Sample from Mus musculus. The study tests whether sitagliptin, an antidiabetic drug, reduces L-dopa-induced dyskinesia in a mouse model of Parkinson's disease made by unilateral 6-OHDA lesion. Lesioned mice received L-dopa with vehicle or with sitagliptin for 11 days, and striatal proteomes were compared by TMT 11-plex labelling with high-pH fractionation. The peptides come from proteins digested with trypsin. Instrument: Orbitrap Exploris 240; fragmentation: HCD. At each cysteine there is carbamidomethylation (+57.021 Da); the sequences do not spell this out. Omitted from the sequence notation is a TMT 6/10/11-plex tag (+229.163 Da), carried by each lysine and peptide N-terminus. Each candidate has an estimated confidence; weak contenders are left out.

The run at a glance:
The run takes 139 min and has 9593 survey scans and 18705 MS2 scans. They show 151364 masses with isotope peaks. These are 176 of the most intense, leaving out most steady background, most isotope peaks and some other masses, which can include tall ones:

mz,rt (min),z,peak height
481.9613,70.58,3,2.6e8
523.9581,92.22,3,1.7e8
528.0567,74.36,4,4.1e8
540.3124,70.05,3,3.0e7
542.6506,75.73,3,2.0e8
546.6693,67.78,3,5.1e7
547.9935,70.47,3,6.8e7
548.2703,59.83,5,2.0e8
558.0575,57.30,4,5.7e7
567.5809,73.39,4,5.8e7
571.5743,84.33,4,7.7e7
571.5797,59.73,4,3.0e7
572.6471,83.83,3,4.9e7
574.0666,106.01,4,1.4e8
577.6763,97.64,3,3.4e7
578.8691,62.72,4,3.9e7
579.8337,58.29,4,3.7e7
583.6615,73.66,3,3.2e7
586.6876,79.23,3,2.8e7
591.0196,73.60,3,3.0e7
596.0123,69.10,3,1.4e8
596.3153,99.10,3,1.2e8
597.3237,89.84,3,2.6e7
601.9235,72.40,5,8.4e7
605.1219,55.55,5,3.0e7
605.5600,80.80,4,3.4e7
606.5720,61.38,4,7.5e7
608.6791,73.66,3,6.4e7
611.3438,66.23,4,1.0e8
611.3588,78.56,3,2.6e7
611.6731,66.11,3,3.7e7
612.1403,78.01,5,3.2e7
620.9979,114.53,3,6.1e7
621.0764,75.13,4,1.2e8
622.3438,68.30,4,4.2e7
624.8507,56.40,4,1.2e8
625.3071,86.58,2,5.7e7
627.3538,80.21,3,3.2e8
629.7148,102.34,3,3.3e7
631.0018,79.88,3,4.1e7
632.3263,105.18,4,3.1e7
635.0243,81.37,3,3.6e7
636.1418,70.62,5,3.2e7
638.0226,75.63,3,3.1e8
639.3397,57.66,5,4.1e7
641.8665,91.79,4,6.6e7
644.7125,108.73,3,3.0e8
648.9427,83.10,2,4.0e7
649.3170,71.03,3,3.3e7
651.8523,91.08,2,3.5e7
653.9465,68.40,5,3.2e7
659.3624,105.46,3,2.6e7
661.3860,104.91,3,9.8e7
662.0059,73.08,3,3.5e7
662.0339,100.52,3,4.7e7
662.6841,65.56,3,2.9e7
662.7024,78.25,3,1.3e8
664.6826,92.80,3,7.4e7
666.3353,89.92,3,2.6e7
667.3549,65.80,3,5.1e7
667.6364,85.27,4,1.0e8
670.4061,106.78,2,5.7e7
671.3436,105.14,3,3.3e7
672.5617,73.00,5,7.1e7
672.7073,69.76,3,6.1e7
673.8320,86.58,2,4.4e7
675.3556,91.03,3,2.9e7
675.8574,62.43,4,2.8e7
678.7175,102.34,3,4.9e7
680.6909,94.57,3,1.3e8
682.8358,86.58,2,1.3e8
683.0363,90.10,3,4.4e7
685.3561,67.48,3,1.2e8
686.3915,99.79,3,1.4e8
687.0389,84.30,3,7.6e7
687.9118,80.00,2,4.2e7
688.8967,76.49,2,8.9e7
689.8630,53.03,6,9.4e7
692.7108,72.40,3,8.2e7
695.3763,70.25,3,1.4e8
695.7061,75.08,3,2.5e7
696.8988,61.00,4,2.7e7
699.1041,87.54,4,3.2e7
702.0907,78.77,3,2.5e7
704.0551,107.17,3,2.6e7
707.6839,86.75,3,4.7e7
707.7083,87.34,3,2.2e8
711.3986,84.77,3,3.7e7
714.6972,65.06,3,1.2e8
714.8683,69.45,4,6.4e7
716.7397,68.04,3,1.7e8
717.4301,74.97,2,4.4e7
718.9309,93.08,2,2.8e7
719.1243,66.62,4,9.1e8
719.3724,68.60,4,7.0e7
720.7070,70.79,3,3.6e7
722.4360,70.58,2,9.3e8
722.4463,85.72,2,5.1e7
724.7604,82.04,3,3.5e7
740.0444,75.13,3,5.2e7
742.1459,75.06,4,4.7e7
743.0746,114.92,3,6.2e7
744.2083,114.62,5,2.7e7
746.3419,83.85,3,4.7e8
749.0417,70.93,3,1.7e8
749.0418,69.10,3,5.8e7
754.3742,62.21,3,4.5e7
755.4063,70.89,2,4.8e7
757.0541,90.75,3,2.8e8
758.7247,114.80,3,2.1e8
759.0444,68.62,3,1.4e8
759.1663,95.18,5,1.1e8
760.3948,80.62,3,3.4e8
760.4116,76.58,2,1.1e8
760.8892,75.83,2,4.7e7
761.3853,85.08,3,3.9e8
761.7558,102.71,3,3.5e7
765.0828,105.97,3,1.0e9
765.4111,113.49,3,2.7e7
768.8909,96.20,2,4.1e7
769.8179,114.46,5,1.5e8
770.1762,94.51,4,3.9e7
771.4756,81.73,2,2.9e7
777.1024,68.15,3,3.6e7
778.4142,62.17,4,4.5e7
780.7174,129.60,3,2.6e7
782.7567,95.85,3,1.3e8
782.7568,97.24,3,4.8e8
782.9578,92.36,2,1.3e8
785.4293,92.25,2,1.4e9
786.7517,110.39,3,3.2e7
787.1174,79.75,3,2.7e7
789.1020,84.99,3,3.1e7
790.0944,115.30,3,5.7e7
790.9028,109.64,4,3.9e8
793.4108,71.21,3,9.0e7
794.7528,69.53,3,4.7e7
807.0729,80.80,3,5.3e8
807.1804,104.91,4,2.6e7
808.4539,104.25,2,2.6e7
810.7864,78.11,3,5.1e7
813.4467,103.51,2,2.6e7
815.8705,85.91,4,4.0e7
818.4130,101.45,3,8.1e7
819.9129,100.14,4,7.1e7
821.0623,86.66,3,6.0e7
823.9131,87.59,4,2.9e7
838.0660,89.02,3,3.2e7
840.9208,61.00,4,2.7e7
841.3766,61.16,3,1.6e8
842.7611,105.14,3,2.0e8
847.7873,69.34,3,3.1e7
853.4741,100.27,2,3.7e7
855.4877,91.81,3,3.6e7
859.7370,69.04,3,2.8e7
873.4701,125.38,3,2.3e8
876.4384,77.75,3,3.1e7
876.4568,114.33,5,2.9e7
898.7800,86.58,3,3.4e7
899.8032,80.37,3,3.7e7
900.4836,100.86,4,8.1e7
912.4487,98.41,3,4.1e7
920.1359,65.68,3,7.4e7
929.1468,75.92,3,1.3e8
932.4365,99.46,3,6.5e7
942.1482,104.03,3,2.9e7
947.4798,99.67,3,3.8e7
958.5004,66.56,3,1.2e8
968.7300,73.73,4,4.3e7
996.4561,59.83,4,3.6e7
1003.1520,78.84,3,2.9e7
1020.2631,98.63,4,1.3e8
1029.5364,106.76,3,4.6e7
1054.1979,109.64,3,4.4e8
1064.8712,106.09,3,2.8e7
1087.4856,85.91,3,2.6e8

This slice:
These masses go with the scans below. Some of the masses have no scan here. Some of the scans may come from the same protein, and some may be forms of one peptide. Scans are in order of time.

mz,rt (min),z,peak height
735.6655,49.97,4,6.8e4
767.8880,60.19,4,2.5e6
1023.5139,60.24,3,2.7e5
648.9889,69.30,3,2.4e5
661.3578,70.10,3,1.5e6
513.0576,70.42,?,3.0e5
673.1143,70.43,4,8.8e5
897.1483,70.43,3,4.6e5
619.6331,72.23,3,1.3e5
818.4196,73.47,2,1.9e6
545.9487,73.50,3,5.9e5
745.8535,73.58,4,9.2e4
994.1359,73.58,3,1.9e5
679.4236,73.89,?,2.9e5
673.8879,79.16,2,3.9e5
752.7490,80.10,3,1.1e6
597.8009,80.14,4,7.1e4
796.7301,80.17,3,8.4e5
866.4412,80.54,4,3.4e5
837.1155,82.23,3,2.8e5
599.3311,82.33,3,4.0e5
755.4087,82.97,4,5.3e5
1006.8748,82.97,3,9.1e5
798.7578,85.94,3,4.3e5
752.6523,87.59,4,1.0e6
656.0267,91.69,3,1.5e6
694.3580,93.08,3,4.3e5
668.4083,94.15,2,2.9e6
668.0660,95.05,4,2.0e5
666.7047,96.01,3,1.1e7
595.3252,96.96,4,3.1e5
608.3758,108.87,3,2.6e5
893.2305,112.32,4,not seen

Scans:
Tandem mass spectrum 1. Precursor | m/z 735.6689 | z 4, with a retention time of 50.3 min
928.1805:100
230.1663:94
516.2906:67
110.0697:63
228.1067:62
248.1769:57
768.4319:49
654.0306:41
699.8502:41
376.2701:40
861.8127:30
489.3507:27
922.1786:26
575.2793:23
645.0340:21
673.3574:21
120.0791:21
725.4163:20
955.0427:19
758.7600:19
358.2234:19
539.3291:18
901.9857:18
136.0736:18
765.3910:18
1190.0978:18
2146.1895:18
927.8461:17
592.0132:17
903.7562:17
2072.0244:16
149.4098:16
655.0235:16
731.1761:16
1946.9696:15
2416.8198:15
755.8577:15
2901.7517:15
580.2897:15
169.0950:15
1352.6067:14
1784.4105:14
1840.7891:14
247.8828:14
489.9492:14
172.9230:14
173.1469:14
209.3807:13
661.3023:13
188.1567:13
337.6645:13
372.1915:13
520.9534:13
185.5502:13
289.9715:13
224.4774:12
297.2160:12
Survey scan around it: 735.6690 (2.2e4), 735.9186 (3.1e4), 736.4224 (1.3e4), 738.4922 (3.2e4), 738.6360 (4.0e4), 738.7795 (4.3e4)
Ions assigned:
immonium Y 136.0736
intact tag 230.1663
b1 358.2234
y1 376.2701
b6++ 516.2906
y2 539.3291
b12+++ 592.0132
b14+++ 654.0306
y4 768.4319
y14++ 955.0427
Peptide call: QGGKSDGSVAAKGELVTQYK, 0.90
Protein: Diacylglycerol kinase gamma (Dgkg, Q91WG7)

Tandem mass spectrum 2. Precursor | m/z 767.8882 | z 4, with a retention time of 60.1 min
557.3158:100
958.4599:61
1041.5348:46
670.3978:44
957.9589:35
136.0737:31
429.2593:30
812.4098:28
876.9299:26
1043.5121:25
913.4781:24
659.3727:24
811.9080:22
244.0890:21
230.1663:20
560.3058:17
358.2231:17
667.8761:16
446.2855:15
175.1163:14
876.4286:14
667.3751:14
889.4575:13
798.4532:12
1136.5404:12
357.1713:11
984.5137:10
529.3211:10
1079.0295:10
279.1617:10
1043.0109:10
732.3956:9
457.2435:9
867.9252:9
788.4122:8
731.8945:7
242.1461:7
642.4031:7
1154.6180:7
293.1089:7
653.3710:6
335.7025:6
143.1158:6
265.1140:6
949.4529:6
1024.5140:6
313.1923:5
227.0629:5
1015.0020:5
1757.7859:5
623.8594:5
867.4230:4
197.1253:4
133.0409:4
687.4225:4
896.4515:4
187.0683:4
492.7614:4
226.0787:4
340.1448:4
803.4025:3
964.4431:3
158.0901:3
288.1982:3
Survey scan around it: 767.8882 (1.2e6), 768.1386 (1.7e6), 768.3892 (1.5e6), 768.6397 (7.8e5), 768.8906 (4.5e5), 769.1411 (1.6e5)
Ions assigned:
immonium C(cam) 133.0409
immonium Y 136.0737
y1-NH3 158.0901
y1 175.1163
internal-DA 187.0683
intact tag 230.1663
internal-QL 242.1461
internal-QD 244.0890
internal-YE-CO 265.1140
y2 288.1982
internal-YE 293.1089
internal-LQD 357.1713
b1 358.2231
b2 429.2593
a3 529.3211
b3 557.3158
y5 560.3058
y9++ 623.8594
a4 642.4031
b4-NH3 653.3710
y6 659.3727
y10++ 667.3751
y10++ M+1 667.8761
b4 670.3978
y11++ 731.8945
y11++ M+1 732.3956
y7 788.4122
b5 798.4532
y12-NH3++ 803.4025
y12++ 811.9080
y12++ M+1 812.4098
y13-H2O++ 867.4230
y13-H2O++ M+1 867.9252
y13++ 876.4286
y13++ M+1 876.9299
y8 889.4575
b6-NH3 896.4515
b6 913.4781
y14-NH3++ 949.4529
y14++ 957.9589
y14++ M+1 958.4599
b7 984.5137
b8-NH3 1024.5140
b8 1041.5348
y16++ 1043.0109
b9 1154.6180
Peptide call: QAQLQDAGIYECESKTEVGSQLR, 0.99
Protein: Vascular cell adhesion protein 1 (Vcam1, P29533)

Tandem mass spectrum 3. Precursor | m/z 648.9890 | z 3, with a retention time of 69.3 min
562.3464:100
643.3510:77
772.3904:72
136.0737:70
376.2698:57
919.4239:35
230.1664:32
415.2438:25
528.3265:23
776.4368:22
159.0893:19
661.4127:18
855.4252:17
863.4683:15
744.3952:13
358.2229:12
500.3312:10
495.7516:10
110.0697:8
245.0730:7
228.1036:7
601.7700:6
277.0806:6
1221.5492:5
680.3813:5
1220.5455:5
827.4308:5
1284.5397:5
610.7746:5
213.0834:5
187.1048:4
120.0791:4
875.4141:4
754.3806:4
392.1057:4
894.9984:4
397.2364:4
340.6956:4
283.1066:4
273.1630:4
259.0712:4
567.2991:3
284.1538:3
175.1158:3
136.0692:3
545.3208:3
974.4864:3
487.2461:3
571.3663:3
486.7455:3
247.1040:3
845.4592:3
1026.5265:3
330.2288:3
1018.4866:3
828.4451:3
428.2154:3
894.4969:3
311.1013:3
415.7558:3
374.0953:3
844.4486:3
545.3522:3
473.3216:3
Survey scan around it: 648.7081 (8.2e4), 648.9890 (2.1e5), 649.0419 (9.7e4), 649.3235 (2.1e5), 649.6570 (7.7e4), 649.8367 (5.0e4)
Ions assigned:
immonium Y 136.0737
immonium W 159.0893
intact tag 230.1664
internal-DE 245.0730
internal-EM[+15.9949]-H2O 259.0712
y2-NH3++ 273.1630
internal-EM[+15.9949] 277.0806
internal-M[+15.9949]Y-CO 283.1066
internal-M[+15.9949]Y 311.1013
a1 330.2288
b1 358.2229
internal-DEM[+15.9949]-H2O 374.0953
y1 376.2698
internal-DEM[+15.9949] 392.1057
b2-H2O 397.2364
b2 415.2438
a3 500.3312
b3 528.3265
y2-NH3 545.3208
y2 562.3464
b4 643.3510
y3 661.4127
a5 744.3952
b5-H2O 754.3806
b5 772.3904
y4 776.4368
y5-H2O 845.4592
b6-CH4SO 855.4252
y5 863.4683
b6 919.4239
b7-CH4SO 1018.4866
y6 1026.5265
b9-CH4SO 1220.5455
b9-CH4SO M+1 1221.5492
b9 1284.5397
Peptide call: QGLDEM[+15.9949]YSDVWK, 0.99
Protein: RUN and FYVE domain-containing protein 1 (Rufy1, Q8BIJ7)

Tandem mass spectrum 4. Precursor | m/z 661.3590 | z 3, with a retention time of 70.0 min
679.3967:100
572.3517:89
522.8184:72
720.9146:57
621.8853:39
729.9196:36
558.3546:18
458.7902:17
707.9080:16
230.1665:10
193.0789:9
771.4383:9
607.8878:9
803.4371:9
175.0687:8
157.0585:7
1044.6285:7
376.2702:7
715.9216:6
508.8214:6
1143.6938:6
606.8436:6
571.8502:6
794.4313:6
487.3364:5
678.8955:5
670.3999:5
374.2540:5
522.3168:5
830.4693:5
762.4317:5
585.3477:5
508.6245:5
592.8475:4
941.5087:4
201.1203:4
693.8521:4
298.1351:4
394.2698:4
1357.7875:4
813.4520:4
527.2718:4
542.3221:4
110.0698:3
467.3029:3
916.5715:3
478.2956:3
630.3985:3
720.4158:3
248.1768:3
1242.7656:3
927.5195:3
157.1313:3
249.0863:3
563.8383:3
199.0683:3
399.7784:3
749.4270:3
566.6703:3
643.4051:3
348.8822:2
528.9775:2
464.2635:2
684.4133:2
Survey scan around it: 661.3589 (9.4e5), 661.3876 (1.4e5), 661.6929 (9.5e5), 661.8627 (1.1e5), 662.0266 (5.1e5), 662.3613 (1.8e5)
Ions assigned:
y2-H2O 175.0687
y2 193.0789
internal-LS 201.1203
intact tag 230.1665
internal-TM[+15.9949] 249.0863
b3++ 394.2698
b4++ 458.7902
b5++ 522.8184
b6-NH3++ 563.8383
b6++ 572.3517
b7++ 621.8853
b8++ 679.3967
b9-H2O++ 720.9146
b9++ 729.9196
b10-H2O++ 794.4313
b10++ 803.4371
b4 916.5715
b5 1044.6285
b6 1143.6938
b7 1242.7656
b8 1357.7875
Peptide call: SKLEQVVDTM[+15.9949]ALSS, 0.99
Protein: Plexin-A1 (Plxna1, P70206)

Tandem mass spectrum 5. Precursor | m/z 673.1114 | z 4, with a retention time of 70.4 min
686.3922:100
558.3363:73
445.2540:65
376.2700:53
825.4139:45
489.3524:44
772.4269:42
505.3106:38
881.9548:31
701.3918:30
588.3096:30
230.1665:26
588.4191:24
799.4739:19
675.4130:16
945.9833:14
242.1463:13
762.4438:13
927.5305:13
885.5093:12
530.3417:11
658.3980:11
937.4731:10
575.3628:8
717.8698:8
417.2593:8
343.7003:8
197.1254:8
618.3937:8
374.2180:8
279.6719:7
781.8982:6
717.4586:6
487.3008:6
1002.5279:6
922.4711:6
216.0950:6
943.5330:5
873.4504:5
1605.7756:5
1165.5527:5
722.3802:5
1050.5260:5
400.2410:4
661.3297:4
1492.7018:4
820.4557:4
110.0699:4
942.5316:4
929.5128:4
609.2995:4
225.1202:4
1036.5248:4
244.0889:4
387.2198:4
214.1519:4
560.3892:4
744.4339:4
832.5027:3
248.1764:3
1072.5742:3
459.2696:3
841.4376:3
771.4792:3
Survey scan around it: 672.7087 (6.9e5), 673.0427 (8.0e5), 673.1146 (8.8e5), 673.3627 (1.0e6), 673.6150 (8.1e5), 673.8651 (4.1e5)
Ions assigned:
internal-LQ-CO 214.1519
internal-SQ 216.0950
intact tag 230.1665
internal-LQ 242.1463
internal-DQ 244.0889
b2 374.2180
y1 376.2700
a3 417.2593
b3 445.2540
y2-H2O 487.3008
y2 505.3106
a4 530.3417
b4 558.3363
y13+++ 588.3096
y3 618.3937
a5 658.3980
y9++ 661.3297
y4 675.4130
b5 686.3922
y10++ 717.8698
y5-H2O 744.4339
y5 762.4438
a6 771.4792
y11++ 781.8982
b6 799.4739
b13++ 820.4557
y12++ 825.4139
y13-NH3++ 873.4504
y13++ 881.9548
y6 922.4711
b7 927.5305
y14-NH3++ 937.4731
y14++ 945.9833
y15++ 1002.5279
b17++ 1036.5248
y7 1050.5260
y8 1165.5527
Peptide call: GSALQLQLSQLRDQCSGLEK, 0.99
Protein: RUN and FYVE domain-containing protein 1 (Rufy1, Q8BIJ7)
Looks chimeric with: ASAELALGENNEVLK, 3+, precursor 672.71. Ions: b3 459.2696, y2 489.3524, y3 588.4191, b5 701.3918, y4 717.4586, b6 772.4269, b7 885.5093, b8 942.5316

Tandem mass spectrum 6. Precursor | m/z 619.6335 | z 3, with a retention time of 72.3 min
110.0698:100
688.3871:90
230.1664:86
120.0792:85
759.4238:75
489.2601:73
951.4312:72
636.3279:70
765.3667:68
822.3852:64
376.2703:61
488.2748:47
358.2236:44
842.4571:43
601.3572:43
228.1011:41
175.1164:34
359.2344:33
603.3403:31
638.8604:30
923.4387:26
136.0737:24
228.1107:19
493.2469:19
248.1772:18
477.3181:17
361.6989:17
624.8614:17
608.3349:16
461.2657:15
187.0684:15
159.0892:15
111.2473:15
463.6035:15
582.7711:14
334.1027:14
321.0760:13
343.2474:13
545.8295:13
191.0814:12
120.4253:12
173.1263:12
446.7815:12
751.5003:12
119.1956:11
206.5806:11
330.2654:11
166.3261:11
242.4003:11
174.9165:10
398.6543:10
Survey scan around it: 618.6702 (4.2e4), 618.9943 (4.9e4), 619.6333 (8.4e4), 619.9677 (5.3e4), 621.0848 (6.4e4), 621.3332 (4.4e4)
Ions assigned:
immonium F 120.0792
y1 175.1164
internal-EG 187.0684
intact tag 230.1664
internal-GEM[+15.9949] 334.1027
b1 358.2236
y3 359.2344
a2 461.2657
y4 488.2748
b2 489.2601
y5 601.3572
a3 608.3349
b3 636.3279
y6 688.3871
y7 759.4238
b4 765.3667
b5 822.3852
y8-CH4SO 842.4571
a6 923.4387
b6 951.4312
Peptide call: QMFEGEM[+15.9949]ASLEALR, 0.99
Protein: Fructosamine-3-kinase (Fn3k, Q9ER35)

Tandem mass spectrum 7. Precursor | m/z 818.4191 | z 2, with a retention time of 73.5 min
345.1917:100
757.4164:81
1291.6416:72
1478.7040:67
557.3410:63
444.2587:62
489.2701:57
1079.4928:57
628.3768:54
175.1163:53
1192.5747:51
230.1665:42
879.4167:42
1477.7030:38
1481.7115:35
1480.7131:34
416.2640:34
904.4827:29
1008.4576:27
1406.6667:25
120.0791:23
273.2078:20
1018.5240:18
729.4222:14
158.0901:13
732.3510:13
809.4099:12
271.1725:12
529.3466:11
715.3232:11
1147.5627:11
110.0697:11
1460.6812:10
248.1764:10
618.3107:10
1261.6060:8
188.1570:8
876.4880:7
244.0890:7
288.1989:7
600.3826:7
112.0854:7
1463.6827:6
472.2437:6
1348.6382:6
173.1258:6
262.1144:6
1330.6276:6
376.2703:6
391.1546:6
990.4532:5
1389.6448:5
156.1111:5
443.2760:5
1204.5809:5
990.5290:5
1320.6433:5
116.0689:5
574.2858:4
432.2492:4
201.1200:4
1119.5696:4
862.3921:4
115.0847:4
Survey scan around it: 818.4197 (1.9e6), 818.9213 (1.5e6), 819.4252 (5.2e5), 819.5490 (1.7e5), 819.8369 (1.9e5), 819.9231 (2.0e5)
Ions assigned:
immonium R-NH3 112.0854
immonium F 120.0791
y1-NH3 158.0901
internal-SL-CO 173.1258
y1 175.1163
internal-SL 201.1200
intact tag 230.1665
internal-NE 244.0890
internal-FN 262.1144
y2-NH3 271.1725
y2 288.1989
b1 345.1917
internal-EFN 391.1546
a2 416.2640
y4 432.2492
b2 444.2587
y5-NH3 472.2437
y5 489.2701
a3 529.3466
b3 557.3410
a4 600.3826
y6 618.3107
b4 628.3768
y7-NH3 715.3232
a5 729.4222
y7 732.3510
b5 757.4164
parent-H2O++ 809.4099
y8-NH3 862.3921
a6 876.4880
y8 879.4167
b6 904.4827
y9-H2O 990.4532
a7 990.5290
y9 1008.4576
b7 1018.5240
y10 1079.4928
a8 1119.5696
b8 1147.5627
y11 1192.5747
b9 1204.5809
b10 1261.6060
y12 1291.6416
a11 1320.6433
b11-H2O 1330.6276
b11 1348.6382
Peptide call: DVLAEFNEGGSLR, 0.99
Protein: Diacylglycerol kinase gamma (Dgkg, Q91WG7)

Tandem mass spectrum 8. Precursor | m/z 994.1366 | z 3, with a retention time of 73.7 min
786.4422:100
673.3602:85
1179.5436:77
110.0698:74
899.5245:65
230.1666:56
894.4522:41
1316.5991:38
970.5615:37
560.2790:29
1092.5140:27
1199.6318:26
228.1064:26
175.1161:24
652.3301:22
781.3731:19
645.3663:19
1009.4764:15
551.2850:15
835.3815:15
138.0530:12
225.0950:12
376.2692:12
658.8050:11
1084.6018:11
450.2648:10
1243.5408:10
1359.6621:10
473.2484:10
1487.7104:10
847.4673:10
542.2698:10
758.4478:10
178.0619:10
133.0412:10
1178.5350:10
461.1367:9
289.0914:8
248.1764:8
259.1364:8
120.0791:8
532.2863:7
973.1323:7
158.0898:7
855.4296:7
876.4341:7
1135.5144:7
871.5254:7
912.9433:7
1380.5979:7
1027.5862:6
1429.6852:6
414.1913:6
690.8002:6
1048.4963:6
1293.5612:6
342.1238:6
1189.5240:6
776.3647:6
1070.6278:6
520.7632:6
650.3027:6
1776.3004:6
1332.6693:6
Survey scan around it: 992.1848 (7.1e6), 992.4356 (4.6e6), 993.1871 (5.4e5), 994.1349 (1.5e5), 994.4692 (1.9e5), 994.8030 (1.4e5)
Ions assigned:
immonium H 110.0698
immonium F 120.0791
immonium C(cam) 133.0412
y1-NH3 158.0898
y1 175.1161
internal-HS 225.0950
intact tag 230.1666
y2-NH3 259.1364
internal-CQ 289.0914
internal-GDCQ 461.1367
b2 473.2484
a3 532.2863
b3-H2O 542.2698
y5 551.2850
b3 560.2790
a4 645.3663
y6 652.3301
y12-CH4SO++ 658.8050
b4 673.3602
y12++ 690.8002
a5 758.4478
y7 781.3731
b5 786.4422
a6 871.5254
y8-H2O 876.4341
y8 894.4522
b6 899.5245
b15++ 912.9433
b7 970.5615
y9 1009.4764
b8 1027.5862
b9 1084.6018
y10-CH4SO 1092.5140
y11-CH4SO 1179.5436
b10 1199.6318
y11 1243.5408
y12-CH4SO 1316.5991
b11 1359.6621
y12 1380.5979
y13-CH4SO 1429.6852
b12 1487.7104
Peptide call: ENSLILAGGDCQLHSM[+15.9949]DLETGAFTR, 0.99
Protein: THO complex subunit 6 homolog (Thoc6, Q5U4D9)

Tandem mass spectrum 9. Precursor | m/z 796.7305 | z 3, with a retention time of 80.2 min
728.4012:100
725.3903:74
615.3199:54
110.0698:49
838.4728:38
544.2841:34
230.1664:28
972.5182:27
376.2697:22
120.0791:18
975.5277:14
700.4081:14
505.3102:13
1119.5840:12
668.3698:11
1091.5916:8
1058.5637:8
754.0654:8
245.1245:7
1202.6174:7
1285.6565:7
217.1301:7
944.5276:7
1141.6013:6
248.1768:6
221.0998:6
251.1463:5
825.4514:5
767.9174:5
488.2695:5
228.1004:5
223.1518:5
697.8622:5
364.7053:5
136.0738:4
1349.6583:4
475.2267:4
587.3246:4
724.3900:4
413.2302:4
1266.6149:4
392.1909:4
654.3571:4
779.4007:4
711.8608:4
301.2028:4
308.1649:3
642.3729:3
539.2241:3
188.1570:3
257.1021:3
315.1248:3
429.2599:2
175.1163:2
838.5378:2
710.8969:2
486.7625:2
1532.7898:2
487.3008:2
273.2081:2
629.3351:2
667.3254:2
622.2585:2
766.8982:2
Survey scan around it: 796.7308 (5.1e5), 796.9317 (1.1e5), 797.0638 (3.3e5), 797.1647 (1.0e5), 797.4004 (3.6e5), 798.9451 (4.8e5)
Ions assigned:
immonium H 110.0698
immonium F 120.0791
immonium Y 136.0738
internal-PF-CO 217.1301
internal-HL-CO 223.1518
intact tag 230.1664
internal-PF 245.1245
internal-HL 251.1463
a1 273.2081
b1 301.2028
internal-HLG 308.1649
internal-QDA 315.1248
y1 376.2697
internal-PFF 392.1909
b2 429.2599
y2-H2O 487.3008
y6++ 488.2695
y2 505.3102
internal-PFFM[+15.9949] 539.2241
b3 544.2841
a4 587.3246
b4 615.3199
y3 668.3698
a5 700.4081
y4 725.3903
b5 728.4012
b6 825.4514
y5 838.4728
a7 944.5276
b7 972.5182
y6 975.5277
y7-CH4SO 1058.5637
a8 1091.5916
b8 1119.5840
b9-CH4SO 1202.6174
b9 1266.6149
b10-CH4SO 1349.6583
Peptide call: AQDALPFFM[+15.9949]M[+15.9949]HLGYEK, 0.99
Protein: Cytoskeleton-associated protein 5 (Ckap5, A2AGT5)

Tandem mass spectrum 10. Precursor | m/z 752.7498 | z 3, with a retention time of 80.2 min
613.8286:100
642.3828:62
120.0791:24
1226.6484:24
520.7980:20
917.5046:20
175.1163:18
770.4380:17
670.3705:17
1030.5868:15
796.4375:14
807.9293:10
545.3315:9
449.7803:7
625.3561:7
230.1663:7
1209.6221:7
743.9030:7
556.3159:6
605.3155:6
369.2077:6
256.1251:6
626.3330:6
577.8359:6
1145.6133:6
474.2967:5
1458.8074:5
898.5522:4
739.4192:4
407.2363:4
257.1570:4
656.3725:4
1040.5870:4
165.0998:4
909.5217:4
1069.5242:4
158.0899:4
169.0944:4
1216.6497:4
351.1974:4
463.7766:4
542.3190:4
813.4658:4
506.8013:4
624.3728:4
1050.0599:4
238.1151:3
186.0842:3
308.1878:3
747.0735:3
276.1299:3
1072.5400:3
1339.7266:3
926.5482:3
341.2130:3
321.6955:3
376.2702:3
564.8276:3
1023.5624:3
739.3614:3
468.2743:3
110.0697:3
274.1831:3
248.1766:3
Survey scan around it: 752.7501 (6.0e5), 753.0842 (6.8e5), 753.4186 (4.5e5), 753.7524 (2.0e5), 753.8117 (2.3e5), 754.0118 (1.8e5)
Ions assigned:
immonium F 120.0791
y1-NH3 158.0899
internal-PA 169.0944
y1 175.1163
internal-NA 186.0842
intact tag 230.1663
internal-PAS-H2O 238.1151
internal-PAS 256.1251
y2-NH3 257.1570
y2 274.1831
internal-FQ 276.1299
y6++ 321.6955
internal-PASL 369.2077
b5++ 407.2363
b6++ 463.7766
internal-PASLV 468.2743
y4 474.2967
b7++ 520.7980
y5 545.3315
b8++ 556.3159
b9-NH3++ 605.3155
b9++ 613.8286
y6-H2O 624.3728
b3-H2O 625.3561
b3-NH3 626.3330
y6 642.3828
b10++ 670.3705
b4-NH3 739.4192
b11++ 743.9030
parent-NH3+++ 747.0735
y7 770.4380
b5-NH3 796.4375
b12++ 807.9293
b5 813.4658
a6 898.5522
b6-NH3 909.5217
y8 917.5046
b6 926.5482
b7-NH3 1023.5624
y9 1030.5868
b7 1040.5870
y10 1145.6133
b9-NH3 1209.6221
y11 1216.6497
b9 1226.6484
b10 1339.7266
Peptide call: QRELGLNADLFQPASLVR, 0.99
Protein: E3 ubiquitin-protein ligase HECTD3 (Hectd3, Q3U487)

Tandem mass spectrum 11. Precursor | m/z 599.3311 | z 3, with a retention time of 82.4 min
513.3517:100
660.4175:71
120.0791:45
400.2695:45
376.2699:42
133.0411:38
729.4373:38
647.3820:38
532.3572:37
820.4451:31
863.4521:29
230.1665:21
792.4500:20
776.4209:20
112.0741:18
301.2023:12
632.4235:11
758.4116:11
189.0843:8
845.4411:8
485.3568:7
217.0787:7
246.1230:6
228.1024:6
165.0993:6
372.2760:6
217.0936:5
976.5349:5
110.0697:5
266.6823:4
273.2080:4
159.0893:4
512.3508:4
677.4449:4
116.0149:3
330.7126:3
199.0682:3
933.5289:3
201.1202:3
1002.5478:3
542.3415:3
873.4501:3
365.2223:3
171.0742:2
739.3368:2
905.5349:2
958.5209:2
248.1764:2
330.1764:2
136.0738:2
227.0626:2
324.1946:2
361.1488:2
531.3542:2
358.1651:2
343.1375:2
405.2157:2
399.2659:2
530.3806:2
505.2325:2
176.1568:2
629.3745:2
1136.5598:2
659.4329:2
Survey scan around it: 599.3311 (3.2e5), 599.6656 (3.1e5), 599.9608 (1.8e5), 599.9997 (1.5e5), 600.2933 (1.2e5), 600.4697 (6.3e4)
Ions assigned: -
Peptide call: unidentified

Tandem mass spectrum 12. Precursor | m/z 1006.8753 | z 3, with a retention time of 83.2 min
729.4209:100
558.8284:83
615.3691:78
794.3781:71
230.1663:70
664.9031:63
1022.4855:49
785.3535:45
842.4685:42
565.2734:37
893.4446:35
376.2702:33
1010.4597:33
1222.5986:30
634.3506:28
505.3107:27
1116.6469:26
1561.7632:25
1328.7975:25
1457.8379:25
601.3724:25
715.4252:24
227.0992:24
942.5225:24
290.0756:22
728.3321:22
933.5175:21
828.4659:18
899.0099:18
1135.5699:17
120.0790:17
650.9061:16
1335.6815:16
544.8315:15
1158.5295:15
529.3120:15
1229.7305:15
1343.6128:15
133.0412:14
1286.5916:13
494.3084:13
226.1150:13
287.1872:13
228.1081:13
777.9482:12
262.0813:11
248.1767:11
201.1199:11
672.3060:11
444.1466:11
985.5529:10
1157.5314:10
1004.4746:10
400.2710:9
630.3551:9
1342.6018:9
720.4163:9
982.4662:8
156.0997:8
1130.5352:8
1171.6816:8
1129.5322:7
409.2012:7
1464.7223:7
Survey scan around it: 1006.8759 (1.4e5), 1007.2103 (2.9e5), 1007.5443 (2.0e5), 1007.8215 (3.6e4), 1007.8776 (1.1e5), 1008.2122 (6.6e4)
Ions assigned:
immonium C(cam) 133.0412
internal-LS 201.1199
internal-EP 227.0992
intact tag 230.1663
internal-CE-CO 262.0813
b1 287.1872
internal-CE 290.0756
y1 376.2702
b2 400.2710
b5++ 494.3084
y2 505.3107
b3 529.3120
b6++ 558.8284
b7++ 615.3691
b4 630.3551
y3 634.3506
b8++ 664.9031
b9-H2O++ 720.4163
b9++ 729.4209
b10++ 777.9482
y4 794.3781
b11++ 842.4685
y5 893.4446
b12++ 899.0099
b13-H2O++ 933.5175
b13++ 942.5225
y6-H2O 1004.4746
y6 1022.4855
b6 1116.6469
y7 1135.5699
y8 1222.5986
b7 1229.7305
b8 1328.7975
y9 1335.6815
b9 1457.8379
y10 1464.7223
y11 1561.7632
Peptide call: GLETKEIVEPELSIEVCEEK, 0.99
Protein: Cytoskeleton-associated protein 5 (Ckap5, A2AGT5)

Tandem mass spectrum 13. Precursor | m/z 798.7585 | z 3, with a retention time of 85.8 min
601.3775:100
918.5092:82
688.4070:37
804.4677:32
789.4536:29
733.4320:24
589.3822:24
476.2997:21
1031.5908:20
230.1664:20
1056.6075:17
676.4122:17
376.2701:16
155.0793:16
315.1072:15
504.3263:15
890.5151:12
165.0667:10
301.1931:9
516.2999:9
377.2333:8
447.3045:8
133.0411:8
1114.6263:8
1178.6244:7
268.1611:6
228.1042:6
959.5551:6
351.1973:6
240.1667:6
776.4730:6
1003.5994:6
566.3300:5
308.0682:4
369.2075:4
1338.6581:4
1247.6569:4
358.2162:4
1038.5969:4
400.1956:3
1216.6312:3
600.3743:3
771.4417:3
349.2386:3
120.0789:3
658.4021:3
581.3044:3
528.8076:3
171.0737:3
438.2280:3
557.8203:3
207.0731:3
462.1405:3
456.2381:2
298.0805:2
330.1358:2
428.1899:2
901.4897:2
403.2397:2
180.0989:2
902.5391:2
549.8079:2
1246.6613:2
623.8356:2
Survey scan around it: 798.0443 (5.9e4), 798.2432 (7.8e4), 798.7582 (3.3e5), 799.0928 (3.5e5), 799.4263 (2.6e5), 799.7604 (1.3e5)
Ions assigned:
immonium F 120.0789
immonium C(cam) 133.0411
internal-PG 155.0793
intact tag 230.1664
internal-PGL 268.1611
y4++ 301.1931
internal-M[+15.9949]C 308.0682
internal-CPG 315.1072
internal-SGAN 330.1358
a1 349.2386
internal-PGLT 369.2075
y1 376.2701
b1 377.2333
internal-CPGL 428.1899
y2 447.3045
internal-PGLTS 456.2381
internal-M[+15.9949]CPG 462.1405
b2 476.2997
y3 504.3263
y9++ 528.8076
b3 589.3822
y4 601.3775
b4-H2O 658.4021
b4 676.4122
y5 688.4070
b5 733.4320
y6-H2O 771.4417
a6 776.4730
y6 789.4536
b6 804.4677
a7 890.5151
b7-NH3 901.4897
y7 902.5391
b7 918.5092
y8 959.5551
a8 1003.5994
b8 1031.5908
y9-H2O 1038.5969
y9 1056.6075
b9-CH4SO 1114.6263
b9 1178.6244
y10 1216.6312
b10 1338.6581
Peptide call: FVLSGANIM[+15.9949]CPGLTSPGAK, 0.99
Protein: Malignant T-cell-amplified sequence 1 (Mcts1, Q9DB27) (or a close relative)

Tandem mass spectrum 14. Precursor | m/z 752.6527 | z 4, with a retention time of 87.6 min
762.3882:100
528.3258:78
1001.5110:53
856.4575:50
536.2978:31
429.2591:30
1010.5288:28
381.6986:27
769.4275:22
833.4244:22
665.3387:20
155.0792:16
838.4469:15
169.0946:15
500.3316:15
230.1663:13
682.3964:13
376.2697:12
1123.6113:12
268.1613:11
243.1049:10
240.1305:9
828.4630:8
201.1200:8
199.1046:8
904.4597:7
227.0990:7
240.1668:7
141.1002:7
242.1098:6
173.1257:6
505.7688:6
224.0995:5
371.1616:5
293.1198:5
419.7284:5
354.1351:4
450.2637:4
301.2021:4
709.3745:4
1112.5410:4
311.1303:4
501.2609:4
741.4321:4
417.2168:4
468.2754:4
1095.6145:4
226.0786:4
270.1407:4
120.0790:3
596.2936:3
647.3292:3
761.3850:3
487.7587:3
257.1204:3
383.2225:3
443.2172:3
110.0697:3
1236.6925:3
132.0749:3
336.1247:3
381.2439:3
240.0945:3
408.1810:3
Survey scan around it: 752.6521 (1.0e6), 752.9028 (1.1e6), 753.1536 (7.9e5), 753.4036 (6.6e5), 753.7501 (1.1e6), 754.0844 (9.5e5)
Ions assigned:
internal-PA-CO 141.1002
internal-PG 155.0792
internal-PA 169.0946
internal-LS-CO 173.1257
internal-PE-CO 199.1046
internal-LS 201.1200
internal-PGS-H2O 224.0995
internal-PE 227.0990
intact tag 230.1663
internal-PAA 240.1305
internal-PGS 242.1098
internal-NQ 243.1049
internal-QQ 257.1204
internal-PGL 268.1613
b1 301.2021
internal-NQQ 371.1616
y1 376.2697
internal-PGLL 381.2439
y4++ 381.6986
y5++ 417.2168
b2 429.2591
internal-SLNQ 443.2172
internal-PGLLS 468.2754
a3 500.3316
y7++ 501.2609
b3 528.3258
y2 536.2978
y3-H2O 647.3292
y3 665.3387
b5 682.3964
a6 741.4321
y4 762.3882
b6 769.4275
a7 828.4630
y5 833.4244
b7-H2O 838.4469
b7 856.4575
y6 904.4597
y7 1001.5110
b9 1010.5288
a10 1095.6145
y8-NH3 1112.5410
b10 1123.6113
b11 1236.6925
Peptide call: AQVPGSSPGLLSLSLNQQPAAPECK, 0.99
Protein: THO complex subunit 6 homolog (Thoc6, Q5U4D9)

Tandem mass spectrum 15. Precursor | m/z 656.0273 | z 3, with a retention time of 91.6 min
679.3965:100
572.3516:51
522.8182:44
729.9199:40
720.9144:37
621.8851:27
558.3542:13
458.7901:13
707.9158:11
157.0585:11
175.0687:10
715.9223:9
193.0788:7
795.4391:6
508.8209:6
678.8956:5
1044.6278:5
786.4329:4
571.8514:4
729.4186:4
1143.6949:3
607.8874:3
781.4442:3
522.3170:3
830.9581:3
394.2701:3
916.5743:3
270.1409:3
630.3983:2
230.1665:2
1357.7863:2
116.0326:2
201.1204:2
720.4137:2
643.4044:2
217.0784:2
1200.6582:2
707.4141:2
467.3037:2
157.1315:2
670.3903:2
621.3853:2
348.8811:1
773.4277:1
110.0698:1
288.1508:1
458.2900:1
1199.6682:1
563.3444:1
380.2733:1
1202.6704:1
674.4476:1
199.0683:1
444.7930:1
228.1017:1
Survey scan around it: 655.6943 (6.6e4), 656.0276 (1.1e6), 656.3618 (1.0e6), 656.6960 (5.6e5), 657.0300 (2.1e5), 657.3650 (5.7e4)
Against scan 4, the neutral mass is about 16.00 Da lighter. Shared peaks include scan 4's b5++, b6, b6++, b7++, b8, b8++, b9++ and y2. Moved by the same mass, divided by the ion's charge: scan 4's b10++ to 795.4391.
Ions assigned:
y2-H2O 175.0687
y2 193.0788
internal-DT-H2O 199.0683
internal-LS 201.1204
internal-DT 217.0784
intact tag 230.1665
y3-H2O 288.1508
b3++ 394.2701
b4++ 458.7901
b5++ 522.8182
b6-H2O++ 563.3444
b6++ 572.3516
b7++ 621.8851
b8-H2O++ 670.3903
b2 674.4476
b8++ 679.3965
b9-H2O++ 720.9144
b9++ 729.9199
b10-H2O++ 786.4329
b10++ 795.4391
b11++ 830.9581
b4 916.5743
b5 1044.6278
b6 1143.6949
b8 1357.7863
Peptide call: SKLEQVVDTMALSS, 0.99
Protein: Plexin-A1 (Plxna1, P70206)

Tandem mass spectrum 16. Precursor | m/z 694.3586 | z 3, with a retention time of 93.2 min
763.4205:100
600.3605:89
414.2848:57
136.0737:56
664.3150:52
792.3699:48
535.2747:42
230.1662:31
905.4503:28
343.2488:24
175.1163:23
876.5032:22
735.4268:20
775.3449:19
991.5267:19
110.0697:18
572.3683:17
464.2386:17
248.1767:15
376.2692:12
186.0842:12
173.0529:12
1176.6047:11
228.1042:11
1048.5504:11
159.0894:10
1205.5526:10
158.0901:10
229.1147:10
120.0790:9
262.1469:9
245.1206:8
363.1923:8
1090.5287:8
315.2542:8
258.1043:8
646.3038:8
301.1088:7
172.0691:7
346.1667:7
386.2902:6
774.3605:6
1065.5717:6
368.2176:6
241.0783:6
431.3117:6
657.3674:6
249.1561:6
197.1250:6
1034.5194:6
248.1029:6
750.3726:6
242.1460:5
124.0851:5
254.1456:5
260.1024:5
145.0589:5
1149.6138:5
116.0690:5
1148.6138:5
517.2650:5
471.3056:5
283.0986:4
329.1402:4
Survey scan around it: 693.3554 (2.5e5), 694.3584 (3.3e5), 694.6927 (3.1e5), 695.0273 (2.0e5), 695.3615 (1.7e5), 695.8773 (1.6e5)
Ions assigned:
immonium Y 136.0737
internal-DG-CO 145.0589
y1-NH3 158.0901
immonium W 159.0894
internal-DG 173.0529
y1 175.1163
internal-GQ 186.0842
internal-LD 229.1147
intact tag 230.1662
internal-QL 242.1460
y2-NH3 245.1206
internal-QE 258.1043
y2 262.1469
internal-DGQ 301.1088
a1 315.2542
internal-QEA 329.1402
b1 343.2488
y3-NH3 346.1667
y3 363.1923
a2 386.2902
b2 414.2848
y4 464.2386
y5 535.2747
a3 572.3683
b3 600.3605
y6-H2O 646.3038
y6 664.3150
a4 735.4268
b4 763.4205
y7-H2O 774.3605
y7-NH3 775.3449
y7 792.3699
b5 876.5032
y8 905.4503
b6 991.5267
b7 1048.5504
y10 1090.5287
a8 1148.6138
a8 M+1 1149.6138
b8 1176.6047
y11 1205.5526
Peptide call: LAWYLDGQLQEATTSR, 0.99
Protein: Transmembrane protein 25 (Tmem25, Q9DCF1)

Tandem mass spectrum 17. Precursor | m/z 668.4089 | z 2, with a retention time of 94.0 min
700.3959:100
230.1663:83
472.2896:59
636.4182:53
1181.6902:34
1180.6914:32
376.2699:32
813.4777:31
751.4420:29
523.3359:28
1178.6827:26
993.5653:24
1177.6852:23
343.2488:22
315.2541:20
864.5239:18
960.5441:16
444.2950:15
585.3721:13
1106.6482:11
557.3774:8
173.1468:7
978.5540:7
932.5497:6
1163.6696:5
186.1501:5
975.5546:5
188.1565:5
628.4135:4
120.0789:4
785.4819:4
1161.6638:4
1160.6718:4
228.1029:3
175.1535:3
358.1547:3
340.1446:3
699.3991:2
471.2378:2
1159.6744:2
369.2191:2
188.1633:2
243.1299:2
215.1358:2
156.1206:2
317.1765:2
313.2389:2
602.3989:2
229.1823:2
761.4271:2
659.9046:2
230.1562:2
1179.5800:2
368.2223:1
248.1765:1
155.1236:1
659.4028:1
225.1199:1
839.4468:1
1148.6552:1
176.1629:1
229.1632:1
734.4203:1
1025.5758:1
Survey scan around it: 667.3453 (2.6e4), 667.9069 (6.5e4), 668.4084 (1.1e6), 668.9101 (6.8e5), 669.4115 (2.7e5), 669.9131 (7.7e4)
Ions assigned:
immonium F 120.0789
internal-EI-CO 215.1358
internal-EI-H2O 225.1199
intact tag 230.1663
internal-EI 243.1299
a1 315.2541
internal-EID-H2O 340.1446
b1 343.2488
internal-EID 358.1547
y1 376.2699
a2 444.2950
internal-EIDL 471.2378
b2 472.2896
y2 523.3359
a3 557.3774
b3 585.3721
y3 636.4182
parent-H2O++ 659.4028
parent-H2O++ M+1 659.9046
b4 700.3959
y4-NH3 734.4203
y4 751.4420
a5 785.4819
b5 813.4777
y5 864.5239
a6 932.5497
b6 960.5441
y6-H2O 975.5546
y6 993.5653
Peptide call: LEIDLFK, 0.99
Protein: Vascular cell adhesion protein 1 (Vcam1, P29533)

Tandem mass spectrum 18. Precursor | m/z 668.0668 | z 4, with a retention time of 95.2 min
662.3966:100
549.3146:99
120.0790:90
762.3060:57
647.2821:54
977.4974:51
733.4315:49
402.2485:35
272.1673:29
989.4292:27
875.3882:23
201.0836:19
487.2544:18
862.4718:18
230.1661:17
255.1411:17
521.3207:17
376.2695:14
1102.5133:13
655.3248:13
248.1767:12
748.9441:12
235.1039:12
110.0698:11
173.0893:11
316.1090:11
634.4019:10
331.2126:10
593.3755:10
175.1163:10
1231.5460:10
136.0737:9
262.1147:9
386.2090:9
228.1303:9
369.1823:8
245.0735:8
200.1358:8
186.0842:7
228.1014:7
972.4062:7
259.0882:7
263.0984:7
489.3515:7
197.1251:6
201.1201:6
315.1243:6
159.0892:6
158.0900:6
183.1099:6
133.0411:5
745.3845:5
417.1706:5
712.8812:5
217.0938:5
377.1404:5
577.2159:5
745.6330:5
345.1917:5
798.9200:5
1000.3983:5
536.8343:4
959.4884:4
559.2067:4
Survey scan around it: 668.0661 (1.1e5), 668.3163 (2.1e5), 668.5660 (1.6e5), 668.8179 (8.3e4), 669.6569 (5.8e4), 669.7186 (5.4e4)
Ions assigned:
immonium F 120.0790
immonium C(cam) 133.0411
y1-NH3 158.0900
internal-AE-CO 173.0893
y1 175.1163
internal-NA 186.0842
internal-IN-CO 200.1358
internal-AE 201.0836
internal-IN 228.1303
intact tag 230.1661
internal-DF-CO 235.1039
internal-ED 245.0735
y2-NH3 255.1411
internal-EE 259.0882
internal-FN 262.1147
internal-DF 263.0984
y2 272.1673
internal-NAE 315.1243
internal-AED 316.1090
b1 331.2126
y3-NH3 369.1823
internal-DFN 377.1404
y3 386.2090
b2 402.2485
y4 487.2544
a3 521.3207
b3 549.3146
a4 634.4019
y5 647.2821
b4 662.3966
b5 733.4315
y6 762.3060
b6 862.4718
y7 875.3882
b7-H2O 959.4884
y8-NH3 972.4062
b7 977.4974
y8 989.4292
y9 1102.5133
y10 1231.5460
Peptide call: TAFLAEDFNAEEINLDCTNPR, 0.99
Protein: Rab-like protein 3 (Rabl3, Q9D4V7)

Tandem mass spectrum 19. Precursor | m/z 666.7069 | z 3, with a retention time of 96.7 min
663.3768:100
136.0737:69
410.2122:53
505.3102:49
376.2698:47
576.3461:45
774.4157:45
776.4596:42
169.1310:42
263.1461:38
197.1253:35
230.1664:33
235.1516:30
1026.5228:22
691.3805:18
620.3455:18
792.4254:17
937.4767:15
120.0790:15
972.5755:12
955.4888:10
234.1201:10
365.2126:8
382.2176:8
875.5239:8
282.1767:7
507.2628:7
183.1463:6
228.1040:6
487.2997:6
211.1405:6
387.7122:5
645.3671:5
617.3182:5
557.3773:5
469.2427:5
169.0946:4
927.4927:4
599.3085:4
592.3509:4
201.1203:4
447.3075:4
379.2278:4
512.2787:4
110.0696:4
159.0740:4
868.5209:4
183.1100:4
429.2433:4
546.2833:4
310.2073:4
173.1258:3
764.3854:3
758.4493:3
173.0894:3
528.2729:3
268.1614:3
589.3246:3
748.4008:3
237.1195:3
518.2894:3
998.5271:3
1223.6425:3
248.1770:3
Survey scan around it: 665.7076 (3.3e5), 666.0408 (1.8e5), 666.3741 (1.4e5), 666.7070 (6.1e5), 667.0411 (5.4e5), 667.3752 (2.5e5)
Ions assigned: -
Peptide call: unidentified

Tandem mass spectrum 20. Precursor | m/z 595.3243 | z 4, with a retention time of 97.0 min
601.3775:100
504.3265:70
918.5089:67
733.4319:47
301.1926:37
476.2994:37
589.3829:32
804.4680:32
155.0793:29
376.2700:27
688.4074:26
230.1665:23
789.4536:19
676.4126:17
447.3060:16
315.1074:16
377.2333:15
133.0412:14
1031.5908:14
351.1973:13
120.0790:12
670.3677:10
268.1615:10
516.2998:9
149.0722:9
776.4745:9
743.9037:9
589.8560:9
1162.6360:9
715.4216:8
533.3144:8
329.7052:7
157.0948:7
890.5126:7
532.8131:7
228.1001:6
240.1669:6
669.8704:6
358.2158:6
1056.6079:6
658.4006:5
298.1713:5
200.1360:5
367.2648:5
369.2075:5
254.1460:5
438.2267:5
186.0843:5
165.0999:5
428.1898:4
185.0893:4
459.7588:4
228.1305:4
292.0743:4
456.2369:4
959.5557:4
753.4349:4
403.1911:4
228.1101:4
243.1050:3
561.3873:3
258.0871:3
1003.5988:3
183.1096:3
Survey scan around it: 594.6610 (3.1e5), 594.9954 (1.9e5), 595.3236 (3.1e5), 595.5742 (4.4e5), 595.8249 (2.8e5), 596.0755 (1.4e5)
Against scan 13, this peptide measures about 15.99 Da lighter. The peaks in common include scan 13's y2, y3, y4, y4++, y5, y6, y8 and y9. Shifted by that mass: scan 13's b9 to 1162.6360.
Ions assigned:
immonium F 120.0790
immonium C(cam) 133.0412
internal-PG 155.0793
internal-SP-CO 157.0948
internal-SP 185.0893
internal-AN 186.0843
internal-NI-CO 200.1360
internal-NI 228.1305
intact tag 230.1665
internal-GAN 243.1050
internal-CP 258.0871
internal-PGL 268.1615
internal-MC 292.0743
y4++ 301.1926
internal-CPG 315.1074
internal-PGLT 369.2075
y1 376.2700
b1 377.2333
internal-CPGL 428.1898
y2 447.3060
internal-PGLTS 456.2369
b2 476.2994
y3 504.3265
a3 561.3873
b3 589.3829
y4 601.3775
b4-H2O 658.4006
b4 676.4126
y5 688.4074
b5-H2O 715.4216
b5 733.4319
a6 776.4745
y6 789.4536
b6 804.4680
a7 890.5126
b7 918.5089
y8 959.5557
a8 1003.5988
b8 1031.5908
y9 1056.6079
b9 1162.6360
Peptide call: FVLSGANIMCPGLTSPGAK, 0.99
Protein: Malignant T-cell-amplified sequence 1 (Mcts1, Q9DB27) (or a close relative)

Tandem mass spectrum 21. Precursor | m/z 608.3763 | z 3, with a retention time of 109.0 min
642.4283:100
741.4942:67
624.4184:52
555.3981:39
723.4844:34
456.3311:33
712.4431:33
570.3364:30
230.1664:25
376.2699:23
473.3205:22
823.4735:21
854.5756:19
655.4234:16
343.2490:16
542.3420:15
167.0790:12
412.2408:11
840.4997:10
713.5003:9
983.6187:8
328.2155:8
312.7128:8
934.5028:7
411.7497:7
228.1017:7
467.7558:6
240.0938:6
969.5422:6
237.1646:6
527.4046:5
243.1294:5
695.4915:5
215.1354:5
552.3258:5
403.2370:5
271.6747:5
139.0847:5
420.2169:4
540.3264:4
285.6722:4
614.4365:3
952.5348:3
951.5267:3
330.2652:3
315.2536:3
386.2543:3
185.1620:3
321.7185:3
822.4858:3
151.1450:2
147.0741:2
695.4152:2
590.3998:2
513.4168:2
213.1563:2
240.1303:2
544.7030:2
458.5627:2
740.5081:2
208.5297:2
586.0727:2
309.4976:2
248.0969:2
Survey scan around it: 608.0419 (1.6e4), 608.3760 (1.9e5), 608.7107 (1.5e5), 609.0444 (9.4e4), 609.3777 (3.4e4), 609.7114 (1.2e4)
Ions assigned:
internal-S[-18.0106]P-CO 139.0847
internal-S[-18.0106]P 167.0790
internal-LV-CO 185.1620
internal-LV 213.1563
internal-LE-CO 215.1354
intact tag 230.1664
y2++ 237.1646
internal-GLS[-18.0106] 240.1303
internal-LE 243.1294
y3++ 271.6747
a1 315.2536
y4++ 328.2155
b1 343.2490
y1 376.2699
y6-H2O++ 411.7497
y6-NH3++ 412.2408
b2 456.3311
y2 473.3205
a3 527.4046
y3 542.3420
b3 555.3981
a4 614.4365
b4-H2O 624.4184
b4 642.4283
y4 655.4234
y5-NH3 695.4152
y5 712.4431
a5 713.5003
b5-H2O 723.4844
b5 741.4942
y6-H2O 822.4858
y6-NH3 823.4735
y6 840.4997
b6 854.5756
y7-H2O 951.5267
y7-H2O M+1 952.5348
y7 969.5422
b7 983.6187
Peptide call: LLVSVLEQGLS[-18.0106]PK, 0.90
Protein: Chaperone Ric-8A (Ric8a, Q3TIR3)

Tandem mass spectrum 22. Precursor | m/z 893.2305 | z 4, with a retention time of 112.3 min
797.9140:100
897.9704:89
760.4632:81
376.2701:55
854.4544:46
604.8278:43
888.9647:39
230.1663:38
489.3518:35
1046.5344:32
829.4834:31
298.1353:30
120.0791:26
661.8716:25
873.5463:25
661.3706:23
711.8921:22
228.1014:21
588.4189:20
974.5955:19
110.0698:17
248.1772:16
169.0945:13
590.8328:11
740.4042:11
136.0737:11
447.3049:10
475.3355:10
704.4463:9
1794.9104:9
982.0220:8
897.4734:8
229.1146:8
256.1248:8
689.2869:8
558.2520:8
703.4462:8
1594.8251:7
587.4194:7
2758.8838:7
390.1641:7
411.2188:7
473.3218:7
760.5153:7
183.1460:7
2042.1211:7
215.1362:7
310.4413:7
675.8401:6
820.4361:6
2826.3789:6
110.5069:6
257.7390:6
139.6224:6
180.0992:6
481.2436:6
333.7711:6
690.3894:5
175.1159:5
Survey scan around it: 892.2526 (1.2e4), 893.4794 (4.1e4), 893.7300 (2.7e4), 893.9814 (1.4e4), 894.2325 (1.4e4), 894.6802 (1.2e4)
Ions assigned:
immonium F 120.0791
internal-PA 169.0945
internal-IT 215.1362
internal-DL 229.1146
intact tag 230.1663
internal-SPA 256.1248
internal-PAE 298.1353
y1 376.2701
internal-PAEL 411.2188
y2 489.3518
b1 587.4194
y3 588.4189
b8++ 604.8278
b9++ 661.3706
b9++ M+1 661.8716
internal-PAELMM[+15.9949] 689.2869
y4 703.4462
b10++ 711.8921
b11++ 740.4042
y5 760.4632
b12++ 797.9140
b13++ 854.4544
y6 873.5463
b14-H2O++ 888.9647
b14++ 897.9704
y7 974.5955
b16++ 982.0220
b17++ 1046.5344
b12 1594.8251
Peptide call: KGGSGFSEITGDLSPAELMM[+15.9949]LTIGDVIK, 0.55; or KGGSGFSEITGDLSPAELM[+15.9949]MLTIGDVIK, 0.40
Protein: Isoform 2 of Elongator complex protein 3 (Elp3, Q9CZX0-2)

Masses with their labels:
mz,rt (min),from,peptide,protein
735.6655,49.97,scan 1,QGGKSDGSVAAKGELVTQYK,Dgkg
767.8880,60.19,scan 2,QAQLQDAGIYECESKTEVGSQLR,Vcam1
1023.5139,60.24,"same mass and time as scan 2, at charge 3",QAQLQDAGIYECESKTEVGSQLR,Vcam1
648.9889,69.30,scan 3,QGLDEM[+15.9949]YSDVWK,Rufy1
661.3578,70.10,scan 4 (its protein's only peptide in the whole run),SKLEQVVDTM[+15.9949]ALSS,Plxna1 (rests on one peptide)
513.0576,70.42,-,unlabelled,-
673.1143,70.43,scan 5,GSALQLQLSQLRDQCSGLEK,Rufy1
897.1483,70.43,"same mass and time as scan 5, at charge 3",GSALQLQLSQLRDQCSGLEK,Rufy1
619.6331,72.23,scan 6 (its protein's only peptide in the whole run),QMFEGEM[+15.9949]ASLEALR,Fn3k (rests on one peptide)
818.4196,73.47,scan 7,DVLAEFNEGGSLR,Dgkg
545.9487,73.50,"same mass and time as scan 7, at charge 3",DVLAEFNEGGSLR,Dgkg
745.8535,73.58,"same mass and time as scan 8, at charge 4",ENSLILAGGDCQLHSM[+15.9949]DLETGAFTR,Thoc6
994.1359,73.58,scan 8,ENSLILAGGDCQLHSM[+15.9949]DLETGAFTR,Thoc6
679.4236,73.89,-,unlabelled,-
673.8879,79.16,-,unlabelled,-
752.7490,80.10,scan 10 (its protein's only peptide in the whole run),QRELGLNADLFQPASLVR,Hectd3 (rests on one peptide)
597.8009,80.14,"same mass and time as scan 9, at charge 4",AQDALPFFM[+15.9949]M[+15.9949]HLGYEK,Ckap5
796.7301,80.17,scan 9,AQDALPFFM[+15.9949]M[+15.9949]HLGYEK,Ckap5
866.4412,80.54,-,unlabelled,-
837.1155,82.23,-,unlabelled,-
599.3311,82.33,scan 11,unlabelled,-
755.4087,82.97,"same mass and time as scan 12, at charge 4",GLETKEIVEPELSIEVCEEK,Ckap5
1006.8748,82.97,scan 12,GLETKEIVEPELSIEVCEEK,Ckap5
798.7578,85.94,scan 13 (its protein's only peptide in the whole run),FVLSGANIM[+15.9949]CPGLTSPGAK,Mcts1 (or a close relative) (rests on one peptide)
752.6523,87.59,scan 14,AQVPGSSPGLLSLSLNQQPAAPECK,Thoc6
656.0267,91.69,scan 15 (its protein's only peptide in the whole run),SKLEQVVDTMALSS,Plxna1 (rests on one peptide)
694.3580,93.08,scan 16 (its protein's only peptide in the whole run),LAWYLDGQLQEATTSR,Tmem25 (rests on one peptide)
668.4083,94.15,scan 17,LEIDLFK,Vcam1
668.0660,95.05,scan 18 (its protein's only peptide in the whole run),TAFLAEDFNAEEINLDCTNPR,Rabl3 (rests on one peptide)
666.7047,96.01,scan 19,unlabelled,-
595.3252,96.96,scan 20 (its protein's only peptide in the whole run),FVLSGANIMCPGLTSPGAK,Mcts1 (or a close relative) (rests on one peptide)
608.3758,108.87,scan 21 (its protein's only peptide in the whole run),LLVSVLEQGLS[-18.0106]PK,Ric8a (rests on one peptide)
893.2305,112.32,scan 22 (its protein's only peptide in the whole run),KGGSGFSEITGDLSPAELMM[+15.9949]LTIGDVIK (site uncertain),Elp3 (rests on one peptide)

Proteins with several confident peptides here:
- Scans 1 and 7: 2 peptides of Diacylglycerol kinase gamma (Dgkg, Q91WG7). These scans cover residues 30-42 and 403-422 of its 788 residues.
- Scans 2 and 17: 2 peptides of Vascular cell adhesion protein 1 (Vcam1, P29533). These scans cover residues 148-154 and 657-679 of its 739 residues.
- Scans 3 and 5: 2 peptides of RUN and FYVE domain-containing protein 1 (Rufy1, Q8BIJ7). These scans cover residues 398-409 and 534-553 of its 712 residues.
- Scans 8 and 14: 2 peptides of THO complex subunit 6 homolog (Thoc6, Q5U4D9). These scans cover residues 138-162 and 291-315 of its 341 residues.
- Scans 9 and 12: 2 peptides of Cytoskeleton-associated protein 5 (Ckap5, A2AGT5). These scans cover residues 576-595 and 1038-1053 of its 2032 residues.